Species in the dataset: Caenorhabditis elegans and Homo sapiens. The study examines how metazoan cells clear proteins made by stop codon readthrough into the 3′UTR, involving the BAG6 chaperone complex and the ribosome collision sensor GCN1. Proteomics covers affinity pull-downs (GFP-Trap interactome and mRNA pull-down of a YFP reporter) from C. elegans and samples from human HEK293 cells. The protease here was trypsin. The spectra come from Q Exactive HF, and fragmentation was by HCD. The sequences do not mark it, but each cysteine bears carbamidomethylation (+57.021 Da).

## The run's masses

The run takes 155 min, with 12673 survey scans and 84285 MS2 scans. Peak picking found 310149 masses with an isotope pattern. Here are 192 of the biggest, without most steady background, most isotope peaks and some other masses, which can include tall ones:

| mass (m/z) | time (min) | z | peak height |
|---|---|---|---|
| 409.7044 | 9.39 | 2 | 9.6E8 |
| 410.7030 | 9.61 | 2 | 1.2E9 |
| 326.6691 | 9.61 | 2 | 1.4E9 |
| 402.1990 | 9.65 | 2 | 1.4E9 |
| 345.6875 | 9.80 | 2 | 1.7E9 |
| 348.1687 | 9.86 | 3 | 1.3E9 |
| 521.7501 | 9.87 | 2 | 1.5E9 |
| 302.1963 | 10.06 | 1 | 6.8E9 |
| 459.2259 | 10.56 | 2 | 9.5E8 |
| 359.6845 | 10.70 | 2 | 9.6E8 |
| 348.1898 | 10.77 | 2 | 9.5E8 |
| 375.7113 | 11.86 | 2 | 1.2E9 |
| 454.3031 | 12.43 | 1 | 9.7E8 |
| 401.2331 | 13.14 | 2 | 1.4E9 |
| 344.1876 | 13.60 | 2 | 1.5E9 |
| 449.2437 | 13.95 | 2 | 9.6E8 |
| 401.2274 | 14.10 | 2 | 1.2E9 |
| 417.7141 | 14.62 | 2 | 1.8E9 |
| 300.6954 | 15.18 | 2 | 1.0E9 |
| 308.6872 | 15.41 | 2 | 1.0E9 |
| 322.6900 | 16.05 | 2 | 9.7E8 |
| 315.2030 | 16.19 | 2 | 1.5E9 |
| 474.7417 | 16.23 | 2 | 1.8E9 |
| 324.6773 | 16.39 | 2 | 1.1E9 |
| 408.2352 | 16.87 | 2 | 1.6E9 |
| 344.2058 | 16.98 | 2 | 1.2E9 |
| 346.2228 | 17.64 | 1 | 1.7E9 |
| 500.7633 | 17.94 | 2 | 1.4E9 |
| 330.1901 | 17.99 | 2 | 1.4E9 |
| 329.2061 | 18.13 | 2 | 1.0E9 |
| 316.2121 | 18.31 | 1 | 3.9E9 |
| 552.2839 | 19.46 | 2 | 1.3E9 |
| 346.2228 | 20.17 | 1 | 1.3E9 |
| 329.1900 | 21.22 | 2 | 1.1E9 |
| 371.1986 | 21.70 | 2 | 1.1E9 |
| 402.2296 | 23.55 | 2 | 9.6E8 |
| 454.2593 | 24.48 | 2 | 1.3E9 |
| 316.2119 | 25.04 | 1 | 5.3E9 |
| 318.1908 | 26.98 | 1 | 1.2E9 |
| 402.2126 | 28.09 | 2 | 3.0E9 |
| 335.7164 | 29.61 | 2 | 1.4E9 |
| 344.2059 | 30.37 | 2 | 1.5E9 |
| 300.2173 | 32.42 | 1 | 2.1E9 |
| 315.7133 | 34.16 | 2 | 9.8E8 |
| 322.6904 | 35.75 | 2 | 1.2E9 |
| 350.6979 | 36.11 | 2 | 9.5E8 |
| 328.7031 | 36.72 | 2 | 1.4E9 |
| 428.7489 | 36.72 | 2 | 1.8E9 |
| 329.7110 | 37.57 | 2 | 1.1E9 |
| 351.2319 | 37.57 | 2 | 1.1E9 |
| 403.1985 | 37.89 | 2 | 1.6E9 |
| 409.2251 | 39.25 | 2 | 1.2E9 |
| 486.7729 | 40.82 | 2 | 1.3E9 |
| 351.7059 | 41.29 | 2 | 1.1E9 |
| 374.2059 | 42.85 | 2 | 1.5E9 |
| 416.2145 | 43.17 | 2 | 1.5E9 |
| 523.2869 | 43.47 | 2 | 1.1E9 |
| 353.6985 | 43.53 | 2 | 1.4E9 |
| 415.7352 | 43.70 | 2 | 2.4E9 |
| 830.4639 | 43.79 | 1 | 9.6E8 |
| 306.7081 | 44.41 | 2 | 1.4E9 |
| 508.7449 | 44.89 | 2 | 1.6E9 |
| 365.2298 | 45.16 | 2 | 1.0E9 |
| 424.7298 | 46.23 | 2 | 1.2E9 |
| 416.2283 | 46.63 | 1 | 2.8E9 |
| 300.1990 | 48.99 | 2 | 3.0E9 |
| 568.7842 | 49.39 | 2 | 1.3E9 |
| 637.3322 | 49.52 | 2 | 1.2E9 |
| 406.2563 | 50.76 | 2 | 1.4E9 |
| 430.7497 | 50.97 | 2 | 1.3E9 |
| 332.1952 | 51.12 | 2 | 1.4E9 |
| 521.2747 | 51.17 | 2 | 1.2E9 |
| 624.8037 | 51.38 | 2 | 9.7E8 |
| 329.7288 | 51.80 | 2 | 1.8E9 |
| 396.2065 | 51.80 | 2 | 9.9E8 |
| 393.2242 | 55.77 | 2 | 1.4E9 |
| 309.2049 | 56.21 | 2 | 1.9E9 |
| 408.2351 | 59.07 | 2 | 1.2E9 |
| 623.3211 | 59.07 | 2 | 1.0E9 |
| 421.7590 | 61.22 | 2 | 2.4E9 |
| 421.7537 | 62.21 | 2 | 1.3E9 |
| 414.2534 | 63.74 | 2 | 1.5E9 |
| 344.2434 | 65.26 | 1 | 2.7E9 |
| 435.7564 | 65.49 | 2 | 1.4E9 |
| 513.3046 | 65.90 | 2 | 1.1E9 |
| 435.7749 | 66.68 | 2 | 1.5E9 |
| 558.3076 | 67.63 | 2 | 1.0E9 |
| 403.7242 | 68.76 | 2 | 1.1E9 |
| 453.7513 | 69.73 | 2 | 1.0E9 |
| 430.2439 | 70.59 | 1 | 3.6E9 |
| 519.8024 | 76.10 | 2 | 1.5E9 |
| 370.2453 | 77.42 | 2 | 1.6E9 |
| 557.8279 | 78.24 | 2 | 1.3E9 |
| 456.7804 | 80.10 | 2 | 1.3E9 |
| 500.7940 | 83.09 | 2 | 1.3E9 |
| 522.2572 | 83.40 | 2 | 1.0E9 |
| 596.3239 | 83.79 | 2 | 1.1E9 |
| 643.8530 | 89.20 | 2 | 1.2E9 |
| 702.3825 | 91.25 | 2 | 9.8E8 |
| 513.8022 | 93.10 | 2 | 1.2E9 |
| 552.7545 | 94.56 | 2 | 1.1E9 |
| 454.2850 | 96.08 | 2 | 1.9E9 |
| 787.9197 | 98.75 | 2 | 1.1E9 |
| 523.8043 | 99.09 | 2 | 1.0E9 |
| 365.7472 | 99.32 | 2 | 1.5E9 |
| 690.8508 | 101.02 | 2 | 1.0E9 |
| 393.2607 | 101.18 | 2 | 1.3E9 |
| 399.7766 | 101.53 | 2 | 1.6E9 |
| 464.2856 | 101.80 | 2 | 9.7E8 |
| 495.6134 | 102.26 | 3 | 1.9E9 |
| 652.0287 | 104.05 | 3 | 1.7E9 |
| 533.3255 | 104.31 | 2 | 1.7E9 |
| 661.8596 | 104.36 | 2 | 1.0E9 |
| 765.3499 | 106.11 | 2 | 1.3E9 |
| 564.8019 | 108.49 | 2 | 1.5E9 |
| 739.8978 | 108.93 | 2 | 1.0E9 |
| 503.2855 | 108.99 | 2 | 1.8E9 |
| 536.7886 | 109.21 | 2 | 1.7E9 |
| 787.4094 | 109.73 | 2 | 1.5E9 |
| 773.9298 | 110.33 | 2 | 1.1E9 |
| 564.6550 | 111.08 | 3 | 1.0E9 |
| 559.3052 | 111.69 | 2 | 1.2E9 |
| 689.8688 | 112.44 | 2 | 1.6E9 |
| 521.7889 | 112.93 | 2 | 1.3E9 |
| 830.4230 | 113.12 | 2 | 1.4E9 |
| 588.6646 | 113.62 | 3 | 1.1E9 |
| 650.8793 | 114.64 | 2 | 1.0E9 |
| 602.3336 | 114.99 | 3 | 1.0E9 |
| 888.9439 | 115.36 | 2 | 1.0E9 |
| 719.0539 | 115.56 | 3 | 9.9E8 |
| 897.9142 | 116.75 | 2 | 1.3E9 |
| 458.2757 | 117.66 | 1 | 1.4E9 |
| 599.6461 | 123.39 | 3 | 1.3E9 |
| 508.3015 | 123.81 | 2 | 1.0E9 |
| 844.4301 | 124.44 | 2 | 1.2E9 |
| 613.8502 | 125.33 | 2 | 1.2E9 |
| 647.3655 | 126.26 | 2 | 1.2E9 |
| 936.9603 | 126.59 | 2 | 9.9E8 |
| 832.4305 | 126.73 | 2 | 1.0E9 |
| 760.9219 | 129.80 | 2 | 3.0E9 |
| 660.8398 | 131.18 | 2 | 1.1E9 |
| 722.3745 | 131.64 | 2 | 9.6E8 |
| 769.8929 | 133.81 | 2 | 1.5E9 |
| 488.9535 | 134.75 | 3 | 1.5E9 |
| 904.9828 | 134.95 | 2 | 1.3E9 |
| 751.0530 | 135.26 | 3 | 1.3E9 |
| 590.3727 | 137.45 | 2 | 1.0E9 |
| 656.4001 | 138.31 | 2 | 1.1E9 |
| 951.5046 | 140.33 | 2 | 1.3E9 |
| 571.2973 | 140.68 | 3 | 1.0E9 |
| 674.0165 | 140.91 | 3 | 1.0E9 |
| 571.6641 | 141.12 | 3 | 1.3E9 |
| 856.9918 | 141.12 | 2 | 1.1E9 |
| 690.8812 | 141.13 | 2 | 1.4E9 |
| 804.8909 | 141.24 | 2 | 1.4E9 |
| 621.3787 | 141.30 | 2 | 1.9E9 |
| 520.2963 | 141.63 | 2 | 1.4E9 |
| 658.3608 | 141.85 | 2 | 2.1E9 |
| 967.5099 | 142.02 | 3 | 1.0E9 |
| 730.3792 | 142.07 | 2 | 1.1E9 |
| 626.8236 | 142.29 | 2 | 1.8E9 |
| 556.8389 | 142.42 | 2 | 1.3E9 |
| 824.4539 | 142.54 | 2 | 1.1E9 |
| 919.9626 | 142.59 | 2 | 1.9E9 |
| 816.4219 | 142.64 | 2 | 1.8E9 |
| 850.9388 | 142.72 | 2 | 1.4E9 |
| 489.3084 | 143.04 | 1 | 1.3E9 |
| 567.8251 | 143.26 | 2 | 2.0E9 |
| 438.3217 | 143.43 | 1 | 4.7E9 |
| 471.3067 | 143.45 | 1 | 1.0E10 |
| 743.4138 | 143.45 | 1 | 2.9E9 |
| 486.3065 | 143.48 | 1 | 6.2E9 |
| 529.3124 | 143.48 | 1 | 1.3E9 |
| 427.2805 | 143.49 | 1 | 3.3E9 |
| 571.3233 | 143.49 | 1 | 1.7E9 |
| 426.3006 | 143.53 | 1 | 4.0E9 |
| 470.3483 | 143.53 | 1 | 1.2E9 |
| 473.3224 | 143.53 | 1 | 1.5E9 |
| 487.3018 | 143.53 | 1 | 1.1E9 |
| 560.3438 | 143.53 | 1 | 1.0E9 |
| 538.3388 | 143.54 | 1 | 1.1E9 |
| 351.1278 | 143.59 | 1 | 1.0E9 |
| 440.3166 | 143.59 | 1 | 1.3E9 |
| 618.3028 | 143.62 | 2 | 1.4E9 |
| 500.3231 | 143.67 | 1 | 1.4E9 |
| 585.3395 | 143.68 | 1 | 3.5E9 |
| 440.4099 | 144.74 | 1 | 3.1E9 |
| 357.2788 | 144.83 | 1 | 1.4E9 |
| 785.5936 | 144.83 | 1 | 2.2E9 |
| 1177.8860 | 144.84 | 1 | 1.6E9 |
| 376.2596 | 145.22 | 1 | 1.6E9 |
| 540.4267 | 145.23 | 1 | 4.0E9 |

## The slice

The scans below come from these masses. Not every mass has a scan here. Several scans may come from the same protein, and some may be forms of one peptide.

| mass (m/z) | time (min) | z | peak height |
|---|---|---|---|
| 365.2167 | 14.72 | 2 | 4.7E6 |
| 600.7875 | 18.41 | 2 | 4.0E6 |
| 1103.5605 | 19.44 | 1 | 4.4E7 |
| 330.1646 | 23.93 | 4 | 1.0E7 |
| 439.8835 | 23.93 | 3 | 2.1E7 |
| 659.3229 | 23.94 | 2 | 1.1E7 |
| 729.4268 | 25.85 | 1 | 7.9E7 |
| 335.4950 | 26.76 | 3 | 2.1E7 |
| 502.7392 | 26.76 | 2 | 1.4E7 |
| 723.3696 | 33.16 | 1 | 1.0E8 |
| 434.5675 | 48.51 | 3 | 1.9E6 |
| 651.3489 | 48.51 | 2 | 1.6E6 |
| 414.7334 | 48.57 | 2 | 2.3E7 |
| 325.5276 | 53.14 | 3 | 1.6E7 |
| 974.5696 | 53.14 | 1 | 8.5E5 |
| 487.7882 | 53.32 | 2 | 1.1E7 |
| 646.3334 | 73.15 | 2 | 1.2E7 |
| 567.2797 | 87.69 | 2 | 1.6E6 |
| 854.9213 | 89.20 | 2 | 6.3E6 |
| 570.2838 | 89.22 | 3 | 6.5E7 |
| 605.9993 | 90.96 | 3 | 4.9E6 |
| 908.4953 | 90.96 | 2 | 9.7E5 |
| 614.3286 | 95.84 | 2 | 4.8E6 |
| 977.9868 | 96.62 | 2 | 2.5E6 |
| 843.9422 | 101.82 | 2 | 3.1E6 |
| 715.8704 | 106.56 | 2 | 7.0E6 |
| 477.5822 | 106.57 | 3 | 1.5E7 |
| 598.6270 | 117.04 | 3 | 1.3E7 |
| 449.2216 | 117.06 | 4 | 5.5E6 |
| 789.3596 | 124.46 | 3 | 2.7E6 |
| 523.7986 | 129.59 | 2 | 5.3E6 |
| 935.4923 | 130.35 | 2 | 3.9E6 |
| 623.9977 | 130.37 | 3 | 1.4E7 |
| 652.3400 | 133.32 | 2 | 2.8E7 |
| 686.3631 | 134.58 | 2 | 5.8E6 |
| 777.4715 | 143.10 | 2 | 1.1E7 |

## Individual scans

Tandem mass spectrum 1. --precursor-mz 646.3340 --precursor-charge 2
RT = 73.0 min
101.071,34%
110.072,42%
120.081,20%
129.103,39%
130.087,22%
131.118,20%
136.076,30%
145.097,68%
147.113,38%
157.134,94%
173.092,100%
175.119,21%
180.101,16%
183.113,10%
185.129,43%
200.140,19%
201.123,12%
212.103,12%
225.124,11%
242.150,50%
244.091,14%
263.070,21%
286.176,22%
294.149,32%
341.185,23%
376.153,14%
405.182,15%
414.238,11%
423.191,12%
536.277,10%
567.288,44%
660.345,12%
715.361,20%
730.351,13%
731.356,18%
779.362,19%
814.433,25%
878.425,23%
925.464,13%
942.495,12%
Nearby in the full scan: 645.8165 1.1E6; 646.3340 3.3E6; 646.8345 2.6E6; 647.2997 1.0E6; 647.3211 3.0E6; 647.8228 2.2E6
Matches:
1. TALQVNELEM[+15.9949]K (confident, 99%)
Source protein: Fatty acid synthase (fasn-1, P91871)
Assignments:
m/z 147.11: y1
m/z 294.15: y2
m/z 423.19: y3
m/z 536.28: y4
m/z 779.36: y6
m/z 878.43: y7
m/z 173.09: b2
m/z 286.18: b3
m/z 414.24: b4
m/z 129.10: y1-H2O
m/z 130.09: y1-NH3
m/z 405.18: y3-H2O
m/z 715.36: y6-CH4SO
m/z 814.43: y7-CH4SO
m/z 942.50: y8-CH4SO
m/z 145.10: a2
m/z 101.07: Q immonium

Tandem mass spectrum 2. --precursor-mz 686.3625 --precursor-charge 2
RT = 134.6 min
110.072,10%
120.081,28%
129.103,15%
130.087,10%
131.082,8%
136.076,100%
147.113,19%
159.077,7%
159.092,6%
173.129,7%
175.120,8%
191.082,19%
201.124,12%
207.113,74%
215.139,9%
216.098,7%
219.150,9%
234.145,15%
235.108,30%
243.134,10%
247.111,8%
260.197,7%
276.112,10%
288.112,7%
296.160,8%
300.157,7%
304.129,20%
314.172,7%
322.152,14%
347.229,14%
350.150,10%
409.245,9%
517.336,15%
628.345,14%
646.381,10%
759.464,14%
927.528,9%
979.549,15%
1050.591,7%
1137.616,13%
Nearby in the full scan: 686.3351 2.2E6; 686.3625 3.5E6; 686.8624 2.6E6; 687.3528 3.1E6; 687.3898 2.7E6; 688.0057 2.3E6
Matches:
1. AYSAGYLEGLLSK (confident, 99%)
Source protein: Putative phospholipase B-like 2 (F09B12.3, O62146)
Assignments:
m/z 147.11: y1
m/z 234.15: y2
m/z 347.23: y3
m/z 517.34: y5
m/z 646.38: y6
m/z 759.46: y7
m/z 979.55: y9
m/z 1050.59: y10
m/z 1137.62: y11
m/z 235.11: b2
m/z 129.10: y1-H2O
m/z 130.09: y1-NH3
m/z 304.13: b3-H2O
m/z 207.11: a2
m/z 131.08: SA-CO internal
m/z 159.08: SA internal
m/z 173.13: LS-CO internal
m/z 201.12: LS internal
m/z 215.14: LE-CO internal
m/z 216.10: SAG internal
m/z 243.13: LE internal
m/z 300.16: LEG internal
m/z 136.08: Y immonium

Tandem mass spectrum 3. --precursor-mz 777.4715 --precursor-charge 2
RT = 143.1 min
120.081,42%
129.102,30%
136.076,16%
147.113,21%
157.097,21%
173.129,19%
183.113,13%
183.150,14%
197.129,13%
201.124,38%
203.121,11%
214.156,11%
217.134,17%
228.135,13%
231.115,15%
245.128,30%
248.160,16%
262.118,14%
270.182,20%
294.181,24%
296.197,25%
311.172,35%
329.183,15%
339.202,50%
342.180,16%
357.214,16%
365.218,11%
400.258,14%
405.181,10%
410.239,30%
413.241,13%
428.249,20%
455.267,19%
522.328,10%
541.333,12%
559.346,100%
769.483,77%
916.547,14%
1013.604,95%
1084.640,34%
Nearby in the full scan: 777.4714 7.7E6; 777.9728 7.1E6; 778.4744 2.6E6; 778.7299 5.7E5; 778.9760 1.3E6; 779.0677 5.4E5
Matches:
1. GVISLAPFPLPTITK (confident, 99%)
Source protein: Atypical kinase coq-8, mitochondrial (coq-8, Q18486)
Assignments:
m/z 147.11: y1
m/z 248.16: y2
m/z 559.35: y5
m/z 769.48: y7
m/z 916.55: y8
m/z 1013.60: y9
m/z 1084.64: y10
m/z 157.10: b2
m/z 270.18: b3
m/z 357.21: b4
m/z 541.33: b6
m/z 339.20: b4-H2O
m/z 129.10: a2
m/z 173.13: IS-CO internal
m/z 183.11: IS-H2O internal
m/z 201.12: IS internal
m/z 217.13: PF-CO internal
m/z 245.13: PF internal
m/z 342.18: PFP internal
m/z 413.24: PTIT internal
m/z 455.27: PFPL internal
m/z 522.33: PLPTI internal
m/z 120.08: F immonium

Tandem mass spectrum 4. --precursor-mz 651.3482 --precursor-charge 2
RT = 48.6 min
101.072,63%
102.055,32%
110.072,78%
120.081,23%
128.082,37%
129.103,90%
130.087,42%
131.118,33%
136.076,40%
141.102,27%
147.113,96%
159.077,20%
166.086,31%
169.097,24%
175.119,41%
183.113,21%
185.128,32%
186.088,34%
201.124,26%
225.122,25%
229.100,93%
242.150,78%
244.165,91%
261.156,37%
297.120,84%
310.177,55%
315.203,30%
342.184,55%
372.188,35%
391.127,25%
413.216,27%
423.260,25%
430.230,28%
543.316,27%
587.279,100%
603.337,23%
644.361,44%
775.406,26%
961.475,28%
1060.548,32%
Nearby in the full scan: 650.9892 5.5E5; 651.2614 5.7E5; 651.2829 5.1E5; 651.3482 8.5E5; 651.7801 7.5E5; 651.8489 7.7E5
Matches:
1. IQVSGQLYHEK (fairly confident, 90%)
Source protein: Fatty acid synthase (fasn-1, P91871)
Assignments:
m/z 147.11: y1
m/z 413.22: y3
m/z 961.48: y8
m/z 1060.55: y9
m/z 242.15: b2
m/z 129.10: y1-H2O
m/z 130.09: y1-NH3
m/z 225.12: b2-NH3
m/z 372.19: QVSG internal
m/z 101.07: Q immonium
m/z 102.06: E immonium
m/z 110.07: H immonium
m/z 136.08: Y immonium

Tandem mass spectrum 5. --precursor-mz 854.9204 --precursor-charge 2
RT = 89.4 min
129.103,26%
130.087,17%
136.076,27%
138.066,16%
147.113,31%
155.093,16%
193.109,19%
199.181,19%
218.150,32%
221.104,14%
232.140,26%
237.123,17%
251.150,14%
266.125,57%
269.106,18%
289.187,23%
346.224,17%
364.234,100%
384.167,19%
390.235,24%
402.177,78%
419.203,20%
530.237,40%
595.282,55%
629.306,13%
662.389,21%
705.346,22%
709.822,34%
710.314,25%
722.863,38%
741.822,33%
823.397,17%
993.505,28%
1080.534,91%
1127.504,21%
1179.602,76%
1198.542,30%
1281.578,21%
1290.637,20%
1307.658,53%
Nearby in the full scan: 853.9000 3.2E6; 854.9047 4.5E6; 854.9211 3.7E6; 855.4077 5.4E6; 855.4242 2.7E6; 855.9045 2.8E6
Matches:
1. TYHQVSGLIDAYEGR (confident, 99%)
Source protein: Putative phospholipase B-like 2 (F09B12.3, O62146)
Assignments:
m/z 232.14: y2
m/z 595.28: y5
m/z 710.31: y6
m/z 823.40: y7
m/z 993.51: y9
m/z 1080.53: y10
m/z 1179.60: y11
m/z 1307.66: y12
m/z 722.86: y13++
m/z 402.18: b3
m/z 530.24: b4
m/z 629.31: b5
m/z 1290.64: y12-NH3
m/z 384.17: b3-H2O
m/z 237.12: a2
m/z 266.13: HQ internal
m/z 136.08: Y immonium
Likely also present: LLHM[+15.9949]AGIEDCYTAAK/2 at m/z 854.90, with y1 147.11, y2 218.15, y3 289.19, b3 364.23, y4 390.24, y10 1127.50, y11 1198.54

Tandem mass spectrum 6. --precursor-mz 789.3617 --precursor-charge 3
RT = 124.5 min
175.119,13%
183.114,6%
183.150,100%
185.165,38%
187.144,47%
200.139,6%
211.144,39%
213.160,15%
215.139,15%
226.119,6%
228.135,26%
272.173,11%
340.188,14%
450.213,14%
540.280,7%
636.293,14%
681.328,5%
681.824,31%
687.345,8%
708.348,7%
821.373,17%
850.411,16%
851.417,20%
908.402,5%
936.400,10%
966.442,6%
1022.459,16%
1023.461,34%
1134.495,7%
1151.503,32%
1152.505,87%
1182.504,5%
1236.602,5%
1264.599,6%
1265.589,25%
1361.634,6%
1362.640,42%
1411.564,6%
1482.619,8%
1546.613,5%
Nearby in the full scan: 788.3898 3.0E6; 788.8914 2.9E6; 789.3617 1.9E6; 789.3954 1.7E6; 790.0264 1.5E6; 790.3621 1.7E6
Matches:
1. IVELDLHANDYM[+15.9949]DGQWGSMR (fairly confident, 90%)
Source protein: Fatty acid synthase (fasn-1, P91871)
Assignments:
m/z 175.12: y1
m/z 450.21: y4
m/z 636.29: y5
m/z 821.37: y7
m/z 936.40: y8
m/z 1546.61: y13
m/z 213.16: b2
m/z 1182.50: y10-CH4SO
m/z 1411.56: y12-CH4SO
m/z 185.17: a2
Likely also present: TIPIEGDYFTYTR/2 at m/z 788.39, with b2 215.14, y4 540.28, y5 687.35, y6 850.41, y8 1022.46, y9 1151.50, y11 1361.63

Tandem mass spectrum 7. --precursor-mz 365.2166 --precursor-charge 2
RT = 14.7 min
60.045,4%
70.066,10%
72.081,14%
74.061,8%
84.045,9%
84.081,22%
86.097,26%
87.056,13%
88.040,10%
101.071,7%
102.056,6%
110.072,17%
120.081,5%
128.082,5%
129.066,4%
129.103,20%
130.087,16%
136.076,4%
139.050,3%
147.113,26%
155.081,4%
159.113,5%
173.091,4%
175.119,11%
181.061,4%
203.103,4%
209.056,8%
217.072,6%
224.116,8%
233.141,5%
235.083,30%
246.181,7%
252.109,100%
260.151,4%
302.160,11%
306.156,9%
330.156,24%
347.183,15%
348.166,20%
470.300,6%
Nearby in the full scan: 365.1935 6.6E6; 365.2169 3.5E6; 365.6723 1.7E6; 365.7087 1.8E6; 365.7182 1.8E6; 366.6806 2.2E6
Matches:
1. NGAQIVK (fairly confident, 90%)
Source protein: Fatty acid synthase (fasn-1, P91871)
Assignments:
m/z 147.11: y1
m/z 246.18: y2
m/z 129.10: y1-H2O
m/z 130.09: y1-NH3
m/z 470.30: y4-NH3
m/z 87.06: a1
m/z 72.08: V immonium
m/z 84.05: Q-NH3 immonium
m/z 84.08: K-NH3 immonium
m/z 86.10: L/I immonium
m/z 101.07: Q immonium

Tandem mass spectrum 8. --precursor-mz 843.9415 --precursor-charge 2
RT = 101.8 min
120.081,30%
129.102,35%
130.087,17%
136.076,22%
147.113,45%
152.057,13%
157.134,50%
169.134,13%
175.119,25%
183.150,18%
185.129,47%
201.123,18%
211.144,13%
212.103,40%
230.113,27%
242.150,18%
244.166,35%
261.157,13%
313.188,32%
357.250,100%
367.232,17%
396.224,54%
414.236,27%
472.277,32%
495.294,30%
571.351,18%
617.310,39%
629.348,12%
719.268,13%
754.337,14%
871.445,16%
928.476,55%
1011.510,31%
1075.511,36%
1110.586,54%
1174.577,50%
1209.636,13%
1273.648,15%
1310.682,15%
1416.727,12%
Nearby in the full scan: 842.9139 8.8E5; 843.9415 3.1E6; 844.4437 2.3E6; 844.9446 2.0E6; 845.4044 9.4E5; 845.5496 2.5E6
Matches:
1. ALQTVVM[+15.9949]GGQDVDPLK (confident, 99%)
Source protein: Atypical kinase coq-8, mitochondrial (coq-8, Q18486)
Assignments:
m/z 147.11: y1
m/z 357.25: y3
m/z 472.28: y4
m/z 571.35: y5
m/z 871.45: y8
m/z 928.48: y9
m/z 1075.51: y10
m/z 1174.58: y11
m/z 1273.65: y12
m/z 185.13: b2
m/z 313.19: b3
m/z 414.24: b4
m/z 129.10: y1-H2O
m/z 130.09: y1-NH3
m/z 1011.51: y10-CH4SO
m/z 1110.59: y11-CH4SO
m/z 396.22: b4-H2O
m/z 495.29: b5-H2O
m/z 157.13: a2
m/z 183.15: PL-CO internal
m/z 201.12: TV internal
m/z 211.14: PL internal
m/z 212.10: QT-H2O internal
m/z 230.11: QT internal
m/z 242.15: LQ internal

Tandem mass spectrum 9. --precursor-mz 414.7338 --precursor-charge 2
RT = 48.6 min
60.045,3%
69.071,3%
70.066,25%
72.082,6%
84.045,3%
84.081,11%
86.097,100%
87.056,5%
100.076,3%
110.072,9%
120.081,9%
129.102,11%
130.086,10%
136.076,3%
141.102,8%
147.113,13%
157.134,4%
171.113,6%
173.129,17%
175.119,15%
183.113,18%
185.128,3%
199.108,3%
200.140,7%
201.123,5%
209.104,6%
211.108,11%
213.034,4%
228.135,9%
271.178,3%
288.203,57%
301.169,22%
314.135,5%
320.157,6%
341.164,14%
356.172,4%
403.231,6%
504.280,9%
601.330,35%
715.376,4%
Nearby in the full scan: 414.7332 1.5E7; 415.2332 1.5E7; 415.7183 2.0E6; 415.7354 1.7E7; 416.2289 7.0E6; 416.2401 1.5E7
Matches:
1. INPTDLR (fairly confident, 95%)
Source protein: Fatty acid synthase (fasn-1, P91871)
Assignments:
m/z 175.12: y1
m/z 288.20: y2
m/z 403.23: y3
m/z 504.28: y4
m/z 601.33: y5
m/z 301.17: y5++
m/z 715.38: y6
m/z 228.14: b2
m/z 271.18: y2-NH3
m/z 211.11: b2-NH3
m/z 200.14: a2
m/z 171.11: PT-CO internal
m/z 199.11: PT internal
m/z 314.14: PTD internal
m/z 70.07: P immonium
m/z 86.10: L/I immonium
m/z 87.06: N immonium

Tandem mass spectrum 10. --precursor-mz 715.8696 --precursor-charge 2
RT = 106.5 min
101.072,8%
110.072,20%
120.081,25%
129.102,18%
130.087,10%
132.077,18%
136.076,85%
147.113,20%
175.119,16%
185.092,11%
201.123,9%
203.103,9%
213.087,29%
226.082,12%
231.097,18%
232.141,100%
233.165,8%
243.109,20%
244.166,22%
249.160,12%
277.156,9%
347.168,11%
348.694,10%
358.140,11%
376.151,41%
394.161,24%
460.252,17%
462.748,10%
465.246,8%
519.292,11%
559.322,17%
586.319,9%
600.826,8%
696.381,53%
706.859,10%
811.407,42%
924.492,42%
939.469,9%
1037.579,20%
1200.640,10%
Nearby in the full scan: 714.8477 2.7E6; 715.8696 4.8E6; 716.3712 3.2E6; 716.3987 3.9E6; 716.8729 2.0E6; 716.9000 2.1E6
Matches:
1. ETYLLDHVIDGR (confident, 99%)
Source protein: Fatty acid synthase (fasn-1, P91871)
Assignments:
m/z 175.12: y1
m/z 232.14: y2
m/z 347.17: y3
m/z 460.25: y4
m/z 559.32: y5
m/z 696.38: y6
m/z 348.69: y6++
m/z 811.41: y7
m/z 924.49: y8
m/z 462.75: y8++
m/z 1037.58: y9
m/z 519.29: y9++
m/z 1200.64: y10
m/z 600.83: y10++
m/z 231.10: b2
m/z 394.16: b3
m/z 213.09: b2-H2O
m/z 376.15: b3-H2O
m/z 203.10: a2
m/z 706.86: parent-H2O++
m/z 249.16: YL-CO internal
m/z 277.16: YL internal
m/z 465.25: LDHV internal
m/z 110.07: H immonium
m/z 136.08: Y immonium

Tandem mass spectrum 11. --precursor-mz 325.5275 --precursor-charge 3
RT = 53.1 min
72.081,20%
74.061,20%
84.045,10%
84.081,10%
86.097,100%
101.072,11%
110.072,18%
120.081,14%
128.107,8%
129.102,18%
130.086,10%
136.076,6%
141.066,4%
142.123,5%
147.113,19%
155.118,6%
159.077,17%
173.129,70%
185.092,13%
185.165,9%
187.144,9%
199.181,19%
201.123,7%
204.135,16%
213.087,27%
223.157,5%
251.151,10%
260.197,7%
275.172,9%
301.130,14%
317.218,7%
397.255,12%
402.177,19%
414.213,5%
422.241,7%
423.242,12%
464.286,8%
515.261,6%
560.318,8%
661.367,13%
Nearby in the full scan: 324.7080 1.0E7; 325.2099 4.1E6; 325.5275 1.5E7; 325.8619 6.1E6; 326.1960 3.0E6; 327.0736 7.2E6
Matches:
1. TVLTYHLK (confident, 99%)
Source protein: Putative phospholipase B-like 2 (F09B12.3, O62146)
Assignments:
m/z 147.11: y1
m/z 74.06: y1++
m/z 260.20: y2
m/z 397.26: y3
m/z 560.32: y4
m/z 661.37: y5
m/z 201.12: b2
m/z 129.10: y1-H2O
m/z 130.09: y1-NH3
m/z 173.13: a2
m/z 223.16: HL-CO internal
m/z 251.15: HL internal
m/z 301.13: YH internal
m/z 402.18: TYH internal
m/z 414.21: YHL internal
m/z 515.26: LTYH internal
m/z 72.08: V immonium
m/z 84.08: K-NH3 immonium
m/z 86.10: L/I immonium
m/z 110.07: H immonium
m/z 136.08: Y immonium

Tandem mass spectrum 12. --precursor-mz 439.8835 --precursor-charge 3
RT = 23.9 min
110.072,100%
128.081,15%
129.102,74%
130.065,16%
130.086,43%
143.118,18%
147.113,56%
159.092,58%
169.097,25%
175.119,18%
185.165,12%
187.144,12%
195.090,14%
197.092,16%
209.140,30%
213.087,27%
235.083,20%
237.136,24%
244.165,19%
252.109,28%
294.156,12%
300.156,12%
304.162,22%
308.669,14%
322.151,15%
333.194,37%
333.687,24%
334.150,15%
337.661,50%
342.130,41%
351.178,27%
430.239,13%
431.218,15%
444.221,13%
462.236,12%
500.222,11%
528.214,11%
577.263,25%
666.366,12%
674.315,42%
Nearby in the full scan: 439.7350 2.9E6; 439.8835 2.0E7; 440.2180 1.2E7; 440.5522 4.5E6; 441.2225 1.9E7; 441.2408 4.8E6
Matches:
1. VNHVGHPDEWK (confident, 99%)
Source protein: Putative phospholipase B-like 2 (F09B12.3, O62146)
Assignments:
m/z 147.11: y1
m/z 333.19: y2
m/z 462.24: y3
m/z 577.26: y4
m/z 674.32: y5
m/z 337.66: y5++
m/z 351.18: b3
m/z 129.10: y1-H2O
m/z 130.09: y1-NH3
m/z 444.22: y3-H2O
m/z 197.09: b2-NH3
m/z 334.15: b3-NH3
m/z 195.09: GH internal
m/z 209.14: HV-CO internal
m/z 213.09: PD internal
m/z 237.14: HV internal
m/z 252.11: NH internal
m/z 294.16: HVG internal
m/z 342.13: PDE internal
m/z 431.22: HVGH internal
m/z 110.07: H immonium
m/z 159.09: W immonium

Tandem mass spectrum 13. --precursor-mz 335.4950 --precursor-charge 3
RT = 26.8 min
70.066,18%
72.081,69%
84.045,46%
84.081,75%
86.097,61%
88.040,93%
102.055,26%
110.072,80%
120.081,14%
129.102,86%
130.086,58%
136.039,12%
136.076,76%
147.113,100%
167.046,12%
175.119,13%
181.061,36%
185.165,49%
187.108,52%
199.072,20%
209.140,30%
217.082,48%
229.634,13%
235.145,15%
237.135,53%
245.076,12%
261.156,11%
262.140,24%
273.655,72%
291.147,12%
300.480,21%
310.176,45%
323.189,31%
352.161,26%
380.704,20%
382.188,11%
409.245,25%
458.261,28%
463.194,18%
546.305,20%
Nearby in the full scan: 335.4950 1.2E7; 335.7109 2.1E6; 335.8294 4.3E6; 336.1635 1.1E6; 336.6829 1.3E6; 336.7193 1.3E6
Matches:
1. DEDVHVYK (confident, 99%)
Source protein: Fatty acid synthase (fasn-1, P91871)
Assignments:
m/z 147.11: y1
m/z 310.18: y2
m/z 409.25: y3
m/z 546.31: y4
m/z 273.66: y4++
m/z 323.19: y5++
m/z 380.70: y6++
m/z 245.08: b2
m/z 129.10: y1-H2O
m/z 130.09: y1-NH3
m/z 88.04: a1
m/z 217.08: a2
m/z 209.14: VH-CO internal
m/z 237.14: VH internal
m/z 352.16: DVH internal
m/z 72.08: V immonium
m/z 84.05: E-H2O immonium
m/z 84.08: K-NH3 immonium
m/z 102.06: E immonium
m/z 110.07: H immonium
m/z 136.08: Y immonium

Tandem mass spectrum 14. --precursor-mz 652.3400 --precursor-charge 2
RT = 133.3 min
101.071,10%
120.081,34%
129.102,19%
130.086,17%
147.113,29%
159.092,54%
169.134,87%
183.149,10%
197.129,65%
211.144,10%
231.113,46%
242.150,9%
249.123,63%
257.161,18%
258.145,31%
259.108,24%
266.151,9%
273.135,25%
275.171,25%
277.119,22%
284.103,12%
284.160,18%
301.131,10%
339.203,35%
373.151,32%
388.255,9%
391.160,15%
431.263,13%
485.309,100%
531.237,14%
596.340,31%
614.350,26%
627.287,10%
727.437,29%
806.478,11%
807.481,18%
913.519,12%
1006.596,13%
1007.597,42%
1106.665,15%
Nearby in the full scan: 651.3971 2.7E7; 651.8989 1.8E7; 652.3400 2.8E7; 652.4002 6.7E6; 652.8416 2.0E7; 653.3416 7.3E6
Matches:
1. EFNWIEPLQK (confident, 99%)
Source protein: Fatty acid synthase (fasn-1, P91871)
Assignments:
m/z 147.11: y1
m/z 275.17: y2
m/z 388.26: y3
m/z 485.31: y4
m/z 614.35: y5
m/z 727.44: y6
m/z 913.52: y7
m/z 277.12: b2
m/z 391.16: b3
m/z 129.10: y1-H2O
m/z 130.09: y1-NH3
m/z 257.16: y2-H2O
m/z 258.15: y2-NH3
m/z 596.34: y5-H2O
m/z 259.11: b2-H2O
m/z 373.15: b3-H2O
m/z 249.12: a2
m/z 183.15: PL-CO internal
m/z 211.14: PL internal
m/z 242.15: LQ internal
m/z 273.14: NW-CO internal
m/z 301.13: NW internal
m/z 339.20: PLQ internal
m/z 101.07: Q immonium
m/z 120.08: F immonium
m/z 159.09: W immonium

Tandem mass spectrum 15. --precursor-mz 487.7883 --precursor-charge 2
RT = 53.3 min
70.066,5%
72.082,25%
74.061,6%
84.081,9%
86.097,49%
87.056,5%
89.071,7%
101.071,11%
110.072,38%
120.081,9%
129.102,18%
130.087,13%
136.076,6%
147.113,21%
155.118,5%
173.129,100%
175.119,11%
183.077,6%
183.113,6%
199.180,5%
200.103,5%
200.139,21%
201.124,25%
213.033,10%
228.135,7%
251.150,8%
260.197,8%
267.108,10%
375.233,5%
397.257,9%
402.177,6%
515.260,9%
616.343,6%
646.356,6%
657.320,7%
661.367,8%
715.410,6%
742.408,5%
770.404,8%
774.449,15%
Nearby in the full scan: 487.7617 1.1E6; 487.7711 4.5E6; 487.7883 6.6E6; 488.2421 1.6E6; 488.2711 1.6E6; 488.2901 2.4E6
The same neutral mass as scan 11, at another charge and at about the same time. Recurring here: that scan's b2, y1, y2, y3 and y5.
Matches:
1. TVLTYHLK (confident, 98%)
Source protein: Putative phospholipase B-like 2 (F09B12.3, O62146)
Assignments:
m/z 147.11: y1
m/z 260.20: y2
m/z 397.26: y3
m/z 661.37: y5
m/z 774.45: y6
m/z 201.12: b2
m/z 129.10: y1-H2O
m/z 130.09: y1-NH3
m/z 183.11: b2-H2O
m/z 74.06: a1
m/z 173.13: a2
m/z 251.15: HL internal
m/z 402.18: TYH internal
m/z 515.26: LTYH internal
m/z 72.08: V immonium
m/z 84.08: K-NH3 immonium
m/z 86.10: L/I immonium
m/z 110.07: H immonium
m/z 136.08: Y immonium

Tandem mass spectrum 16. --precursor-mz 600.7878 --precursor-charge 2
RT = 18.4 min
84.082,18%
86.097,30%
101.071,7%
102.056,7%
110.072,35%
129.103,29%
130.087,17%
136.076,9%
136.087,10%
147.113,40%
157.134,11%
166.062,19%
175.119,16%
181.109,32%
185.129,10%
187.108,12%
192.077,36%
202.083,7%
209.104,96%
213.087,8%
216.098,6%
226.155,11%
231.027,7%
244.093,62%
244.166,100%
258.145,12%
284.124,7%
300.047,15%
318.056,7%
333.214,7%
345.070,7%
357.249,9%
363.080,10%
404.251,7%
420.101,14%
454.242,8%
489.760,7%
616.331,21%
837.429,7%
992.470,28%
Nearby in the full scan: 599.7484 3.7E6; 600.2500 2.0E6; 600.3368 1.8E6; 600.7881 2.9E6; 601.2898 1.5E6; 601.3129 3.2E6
Matches:
1. AHPASFANEEK (tentative, 60%)
2. anything else (tentative, 40%)
Source protein: NOT2/NOT3/NOT5 C-terminal domain-containing protein (tag-153, H2L031), if the peptide is right
Assignments:
m/z 147.11: y1
m/z 992.47: y9
m/z 209.10: b2
m/z 129.10: y1-H2O
m/z 130.09: y1-NH3
m/z 258.15: y2-H2O
m/z 181.11: a2
m/z 84.08: K-NH3 immonium
m/z 102.06: E immonium
m/z 110.07: H immonium

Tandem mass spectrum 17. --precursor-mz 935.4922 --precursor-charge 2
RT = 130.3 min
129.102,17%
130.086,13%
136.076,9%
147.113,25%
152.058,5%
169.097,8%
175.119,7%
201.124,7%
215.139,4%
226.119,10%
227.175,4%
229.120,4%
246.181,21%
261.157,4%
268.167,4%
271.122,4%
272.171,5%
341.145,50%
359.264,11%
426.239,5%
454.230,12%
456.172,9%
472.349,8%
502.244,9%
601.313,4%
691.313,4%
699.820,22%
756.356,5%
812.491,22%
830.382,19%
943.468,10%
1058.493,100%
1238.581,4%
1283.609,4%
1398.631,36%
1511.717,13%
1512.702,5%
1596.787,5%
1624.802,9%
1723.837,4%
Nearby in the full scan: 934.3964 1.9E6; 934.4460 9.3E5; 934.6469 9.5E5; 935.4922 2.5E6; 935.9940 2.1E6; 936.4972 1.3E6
Matches:
1. MRVDVNDLDPQDIIVK (confident, 99%)
Source protein: Fatty acid synthase (fasn-1, P91871)
Assignments:
m/z 147.11: y1
m/z 246.18: y2
m/z 359.26: y3
m/z 472.35: y4
m/z 812.49: y7
m/z 502.24: b4
m/z 601.31: b5
m/z 830.38: b7
m/z 943.47: b8
m/z 1058.49: b9
m/z 1283.61: b11
m/z 1398.63: b12
m/z 699.82: b12++
m/z 1511.72: b13
m/z 756.36: b13++
m/z 1624.80: b14
m/z 129.10: y1-H2O
m/z 130.09: y1-NH3
m/z 271.12: b2-NH3
m/z 691.31: b12-NH3++
m/z 201.12: DL-CO internal
m/z 226.12: PQ internal
m/z 227.18: II internal
m/z 229.12: DL internal
m/z 341.15: DPQ internal
m/z 454.23: LDPQ internal
m/z 456.17: DPQD internal

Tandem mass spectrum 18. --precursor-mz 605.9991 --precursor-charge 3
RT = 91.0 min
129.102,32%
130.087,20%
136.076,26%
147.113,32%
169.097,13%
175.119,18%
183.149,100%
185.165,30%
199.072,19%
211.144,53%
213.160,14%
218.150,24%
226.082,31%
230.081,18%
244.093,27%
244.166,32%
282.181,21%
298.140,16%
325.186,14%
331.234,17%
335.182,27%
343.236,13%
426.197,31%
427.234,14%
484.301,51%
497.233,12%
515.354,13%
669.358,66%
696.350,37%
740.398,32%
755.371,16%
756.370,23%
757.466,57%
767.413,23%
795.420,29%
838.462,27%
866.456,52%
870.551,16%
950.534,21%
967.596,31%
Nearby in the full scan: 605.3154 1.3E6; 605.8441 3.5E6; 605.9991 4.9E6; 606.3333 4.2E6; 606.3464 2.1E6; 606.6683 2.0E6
Matches:
1. VDRPPMVAPLAPEAQPK (fairly confident, 90%)
Source protein: DAF-16/FOXO Controlled, germline Tumor affecting (dct-11, A0A9J5E051)
Assignments:
m/z 147.11: y1
m/z 244.17: y2
m/z 669.36: y6
m/z 335.18: y6++
m/z 740.40: y7
m/z 950.53: y9
m/z 696.35: b6
m/z 795.42: b7
m/z 866.46: b8
m/z 129.10: y1-H2O
m/z 130.09: y1-NH3
m/z 838.46: a8
m/z 282.18: APL internal
m/z 298.14: APE internal
m/z 426.20: PEAQ internal

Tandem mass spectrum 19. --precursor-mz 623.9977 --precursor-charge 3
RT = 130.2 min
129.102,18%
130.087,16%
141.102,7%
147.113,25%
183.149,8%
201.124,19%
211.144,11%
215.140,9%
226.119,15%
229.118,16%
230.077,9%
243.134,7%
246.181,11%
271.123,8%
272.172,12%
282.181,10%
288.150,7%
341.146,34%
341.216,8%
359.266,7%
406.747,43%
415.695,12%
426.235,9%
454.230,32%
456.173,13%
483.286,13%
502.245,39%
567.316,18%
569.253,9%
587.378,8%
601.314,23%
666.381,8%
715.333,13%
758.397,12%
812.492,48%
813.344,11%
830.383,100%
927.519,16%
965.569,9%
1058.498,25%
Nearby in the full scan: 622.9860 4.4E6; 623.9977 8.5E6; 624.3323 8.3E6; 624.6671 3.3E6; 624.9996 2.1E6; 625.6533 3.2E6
The same neutral mass as scan 17, in a different charge state and at about the same time. Shared peaks include scan 17's b4, b5, b7, b9, y1, y2, y3 and y7.
Matches:
1. MRVDVNDLDPQDIIVK (confident, 99%)
Source protein: Fatty acid synthase (fasn-1, P91871)
Assignments:
m/z 147.11: y1
m/z 246.18: y2
m/z 359.27: y3
m/z 587.38: y5
m/z 812.49: y7
m/z 406.75: y7++
m/z 927.52: y8
m/z 288.15: b2
m/z 502.25: b4
m/z 601.31: b5
m/z 830.38: b7
m/z 415.70: b7++
m/z 1058.50: b9
m/z 129.10: y1-H2O
m/z 130.09: y1-NH3
m/z 271.12: b2-NH3
m/z 201.12: DL-CO internal
m/z 226.12: PQ internal
m/z 229.12: DL internal
m/z 230.08: ND internal
m/z 341.15: DPQ internal
m/z 454.23: LDPQ internal
m/z 456.17: DPQD internal
m/z 567.32: PQDII internal
m/z 666.38: PQDIIV internal

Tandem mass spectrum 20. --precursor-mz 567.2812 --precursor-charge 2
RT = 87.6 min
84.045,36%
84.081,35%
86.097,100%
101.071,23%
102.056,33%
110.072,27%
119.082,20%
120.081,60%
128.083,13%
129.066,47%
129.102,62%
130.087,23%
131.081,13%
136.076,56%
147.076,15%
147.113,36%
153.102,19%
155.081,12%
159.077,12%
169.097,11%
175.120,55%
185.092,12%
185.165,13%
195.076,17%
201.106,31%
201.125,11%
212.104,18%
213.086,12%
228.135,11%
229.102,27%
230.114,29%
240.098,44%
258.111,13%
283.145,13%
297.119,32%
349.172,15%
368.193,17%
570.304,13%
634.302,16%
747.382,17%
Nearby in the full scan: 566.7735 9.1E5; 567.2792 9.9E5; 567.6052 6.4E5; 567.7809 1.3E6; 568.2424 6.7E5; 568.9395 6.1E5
Matches:
1. GTPMIGPM[+15.9949]WK (fairly confident, 90%)
Source protein: Fatty acid synthase (fasn-1, P91871)
Assignments:
m/z 147.11: y1
m/z 634.30: y5
m/z 747.38: y6
m/z 159.08: b2
m/z 129.10: y1-H2O
m/z 130.09: y1-NH3
m/z 570.30: y5-CH4SO
m/z 131.08: a2
m/z 228.14: a3
m/z 84.08: K-NH3 immonium
m/z 86.10: L/I immonium

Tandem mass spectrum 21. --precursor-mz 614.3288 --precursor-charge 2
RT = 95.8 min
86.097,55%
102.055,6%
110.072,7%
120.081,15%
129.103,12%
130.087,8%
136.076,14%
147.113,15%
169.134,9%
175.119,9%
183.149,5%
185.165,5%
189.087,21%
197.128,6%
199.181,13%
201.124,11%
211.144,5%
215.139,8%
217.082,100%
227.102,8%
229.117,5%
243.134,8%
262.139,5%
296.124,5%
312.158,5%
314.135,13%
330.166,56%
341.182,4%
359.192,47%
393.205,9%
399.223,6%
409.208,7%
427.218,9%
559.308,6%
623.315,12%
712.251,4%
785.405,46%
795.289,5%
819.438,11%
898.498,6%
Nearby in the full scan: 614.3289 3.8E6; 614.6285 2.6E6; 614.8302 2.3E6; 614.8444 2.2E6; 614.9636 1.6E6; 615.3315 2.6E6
Matches:
1. SELIPESLPDK (confident, 99%)
Source protein: NOT2/NOT3/NOT5 C-terminal domain-containing protein (tag-153, H2L031)
Assignments:
m/z 147.11: y1
m/z 262.14: y2
m/z 359.19: y3
m/z 559.31: y5
m/z 785.41: y7
m/z 393.21: y7++
m/z 217.08: b2
m/z 330.17: b3
m/z 129.10: y1-H2O
m/z 130.09: y1-NH3
m/z 341.18: y3-H2O
m/z 312.16: b3-H2O
m/z 189.09: a2
m/z 183.15: IP-CO internal
m/z 201.12: SL internal
m/z 211.14: IP internal
m/z 215.14: EL-CO internal
m/z 227.10: PE internal
m/z 243.13: EL internal
m/z 296.12: PES-H2O internal
m/z 314.14: PES internal
m/z 427.22: IPES internal
m/z 86.10: L/I immonium
m/z 102.06: E immonium

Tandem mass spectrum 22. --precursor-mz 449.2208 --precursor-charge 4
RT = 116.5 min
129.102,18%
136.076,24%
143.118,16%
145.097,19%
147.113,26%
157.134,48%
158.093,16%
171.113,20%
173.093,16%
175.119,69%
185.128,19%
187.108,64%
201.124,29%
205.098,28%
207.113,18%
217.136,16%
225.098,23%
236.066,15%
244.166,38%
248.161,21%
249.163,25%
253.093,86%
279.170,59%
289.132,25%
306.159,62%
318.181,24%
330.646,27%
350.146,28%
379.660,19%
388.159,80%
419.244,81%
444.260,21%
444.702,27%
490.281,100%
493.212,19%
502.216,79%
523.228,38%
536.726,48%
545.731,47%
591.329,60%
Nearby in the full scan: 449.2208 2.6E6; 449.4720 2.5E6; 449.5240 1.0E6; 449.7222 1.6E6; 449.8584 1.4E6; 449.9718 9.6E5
Matches:
1. DHGNVHDLDSLTALMR (confident, 99%)
Source protein: Putative phospholipase B-like 2 (F09B12.3, O62146)
Assignments:
m/z 175.12: y1
m/z 306.16: y2
m/z 419.24: y3
m/z 490.28: y4
m/z 591.33: y5
m/z 253.09: b2
m/z 523.23: b5
m/z 330.65: b6++
m/z 388.16: b7++
m/z 444.70: b8++
m/z 502.22: b9++
m/z 545.73: b10++
m/z 158.09: y1-NH3
m/z 289.13: y2-NH3
m/z 493.21: b9-H2O++
m/z 536.73: b10-H2O++
m/z 225.10: a2
m/z 145.10: TA-CO internal
m/z 157.13: AL-CO internal
m/z 173.09: TA internal
m/z 185.13: AL internal
m/z 201.12: SL internal

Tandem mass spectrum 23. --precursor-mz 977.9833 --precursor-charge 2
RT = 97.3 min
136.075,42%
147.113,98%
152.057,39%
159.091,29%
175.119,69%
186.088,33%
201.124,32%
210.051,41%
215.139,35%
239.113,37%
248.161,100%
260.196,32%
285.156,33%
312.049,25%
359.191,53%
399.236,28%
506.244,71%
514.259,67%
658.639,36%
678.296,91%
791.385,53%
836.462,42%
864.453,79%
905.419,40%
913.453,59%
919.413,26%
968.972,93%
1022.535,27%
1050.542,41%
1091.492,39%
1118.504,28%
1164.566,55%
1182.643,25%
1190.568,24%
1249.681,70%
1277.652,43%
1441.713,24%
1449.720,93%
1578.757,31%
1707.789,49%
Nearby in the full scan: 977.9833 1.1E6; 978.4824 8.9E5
Matches:
1. EIRDGPPVWNIGDEETK (confident, 98%)
Source protein: Fatty acid synthase (fasn-1, P91871)
Assignments:
m/z 147.11: y1
m/z 248.16: y2
m/z 506.24: y4
m/z 678.30: y6
m/z 791.39: y7
m/z 905.42: y8
m/z 1091.49: y9
m/z 1190.57: y10
m/z 1441.71: y13
m/z 913.45: y16++
m/z 399.24: b3
m/z 514.26: b4
m/z 864.45: b8
m/z 1050.54: b9
m/z 1164.57: b10
m/z 1277.65: b11
m/z 1449.72: b13
m/z 1578.76: b14
m/z 1707.79: b15
m/z 359.19: y3-H2O
m/z 215.14: a2
m/z 836.46: a8
m/z 1022.54: a9
m/z 968.97: parent-H2O++
m/z 285.16: NIG internal
m/z 159.09: W immonium

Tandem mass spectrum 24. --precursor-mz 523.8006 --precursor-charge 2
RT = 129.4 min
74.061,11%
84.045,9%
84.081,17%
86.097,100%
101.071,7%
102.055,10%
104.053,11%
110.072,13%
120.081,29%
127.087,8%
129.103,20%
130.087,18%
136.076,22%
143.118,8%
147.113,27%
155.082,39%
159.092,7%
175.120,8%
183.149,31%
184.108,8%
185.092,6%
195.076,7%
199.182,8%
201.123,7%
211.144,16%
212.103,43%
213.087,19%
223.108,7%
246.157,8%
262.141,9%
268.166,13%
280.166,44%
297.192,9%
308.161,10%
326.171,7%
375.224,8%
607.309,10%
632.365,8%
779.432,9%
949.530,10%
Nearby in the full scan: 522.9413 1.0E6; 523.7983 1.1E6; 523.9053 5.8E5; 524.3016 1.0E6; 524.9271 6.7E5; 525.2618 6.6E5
Matches:
1. PGLFGSILDK (confident, 99%)
Source protein: RanBP2-type domain-containing protein (npp-7, P91457)
Assignments:
m/z 147.11: y1
m/z 262.14: y2
m/z 375.22: y3
m/z 632.37: y6
m/z 779.43: y7
m/z 949.53: y9
m/z 155.08: b2
m/z 268.17: b3
m/z 129.10: y1-H2O
m/z 130.09: y1-NH3
m/z 127.09: a2
m/z 201.12: SI internal
m/z 84.08: K-NH3 immonium
m/z 86.10: L/I immonium
m/z 120.08: F immonium

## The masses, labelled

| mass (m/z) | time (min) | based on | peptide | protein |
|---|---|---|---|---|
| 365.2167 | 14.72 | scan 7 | NGAQIVK | fasn-1 |
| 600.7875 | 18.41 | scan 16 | AHPASFANEEK (uncertain) | tag-153, if the peptide is right |
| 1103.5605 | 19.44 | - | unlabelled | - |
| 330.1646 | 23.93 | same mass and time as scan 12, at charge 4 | VNHVGHPDEWK | F09B12.3 |
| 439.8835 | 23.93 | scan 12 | VNHVGHPDEWK | F09B12.3 |
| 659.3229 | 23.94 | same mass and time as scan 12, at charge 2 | VNHVGHPDEWK | F09B12.3 |
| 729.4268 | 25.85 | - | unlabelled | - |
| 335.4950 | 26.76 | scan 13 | DEDVHVYK | fasn-1 |
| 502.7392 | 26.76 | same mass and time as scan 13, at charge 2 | DEDVHVYK | fasn-1 |
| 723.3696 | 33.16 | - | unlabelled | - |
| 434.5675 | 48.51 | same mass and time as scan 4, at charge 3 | IQVSGQLYHEK | fasn-1 |
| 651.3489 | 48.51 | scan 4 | IQVSGQLYHEK | fasn-1 |
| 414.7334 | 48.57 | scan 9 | INPTDLR | fasn-1 |
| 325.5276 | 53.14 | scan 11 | TVLTYHLK | F09B12.3 |
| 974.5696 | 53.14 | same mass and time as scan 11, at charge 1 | TVLTYHLK | F09B12.3 |
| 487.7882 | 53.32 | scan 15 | TVLTYHLK | F09B12.3 |
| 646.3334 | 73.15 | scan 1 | TALQVNELEM[+15.9949]K | fasn-1 |
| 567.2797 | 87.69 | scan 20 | GTPMIGPM[+15.9949]WK | fasn-1 |
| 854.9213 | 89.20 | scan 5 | TYHQVSGLIDAYEGR | F09B12.3 |
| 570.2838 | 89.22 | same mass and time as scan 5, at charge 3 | TYHQVSGLIDAYEGR | F09B12.3 |
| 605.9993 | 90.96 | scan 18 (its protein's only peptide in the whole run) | VDRPPMVAPLAPEAQPK | dct-11 (rests on one peptide) |
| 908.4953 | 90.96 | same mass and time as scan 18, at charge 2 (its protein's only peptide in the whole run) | VDRPPMVAPLAPEAQPK | dct-11 (rests on one peptide) |
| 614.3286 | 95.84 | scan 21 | SELIPESLPDK | tag-153 |
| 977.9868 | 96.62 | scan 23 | EIRDGPPVWNIGDEETK | fasn-1 |
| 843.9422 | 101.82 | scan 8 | ALQTVVM[+15.9949]GGQDVDPLK | coq-8 |
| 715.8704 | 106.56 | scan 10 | ETYLLDHVIDGR | fasn-1 |
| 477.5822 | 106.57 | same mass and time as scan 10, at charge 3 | ETYLLDHVIDGR | fasn-1 |
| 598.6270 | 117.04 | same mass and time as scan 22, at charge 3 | DHGNVHDLDSLTALMR | F09B12.3 |
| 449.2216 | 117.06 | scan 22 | DHGNVHDLDSLTALMR | F09B12.3 |
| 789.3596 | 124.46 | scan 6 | IVELDLHANDYM[+15.9949]DGQWGSMR | fasn-1 |
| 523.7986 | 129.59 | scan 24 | PGLFGSILDK | npp-7 |
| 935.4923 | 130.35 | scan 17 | MRVDVNDLDPQDIIVK | fasn-1 |
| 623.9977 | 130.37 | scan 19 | MRVDVNDLDPQDIIVK | fasn-1 |
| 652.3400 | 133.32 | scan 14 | EFNWIEPLQK | fasn-1 |
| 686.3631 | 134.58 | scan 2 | AYSAGYLEGLLSK | F09B12.3 |
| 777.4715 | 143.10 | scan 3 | GVISLAPFPLPTITK | coq-8 |

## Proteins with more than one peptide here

- Scans 1, 4, 6, 7, 9, 10, 13, 14, 17, 19, 20 and 23: 11 peptides of Fatty acid synthase (fasn-1, P91871). These scans cover residues 131-137, 871-880, 920-931, 1152-1162, 1213-1219, 1500-1509, 1563-1579, 1581-1600, 1606-1613, 2291-2301 and 2326-2341 of its 2613 residues.
- Scans 2, 5, 11, 12, 15 and 22: 5 peptides of Putative phospholipase B-like 2 (F09B12.3, O62146). These scans cover residues 112-132, 180-194, 453-468 and 558-568 of its 582 residues.
- Scans 3 and 8: 2 peptides of Atypical kinase coq-8, mitochondrial (coq-8, Q18486). These scans cover residues 48-63 and 147-161 of its 755 residues.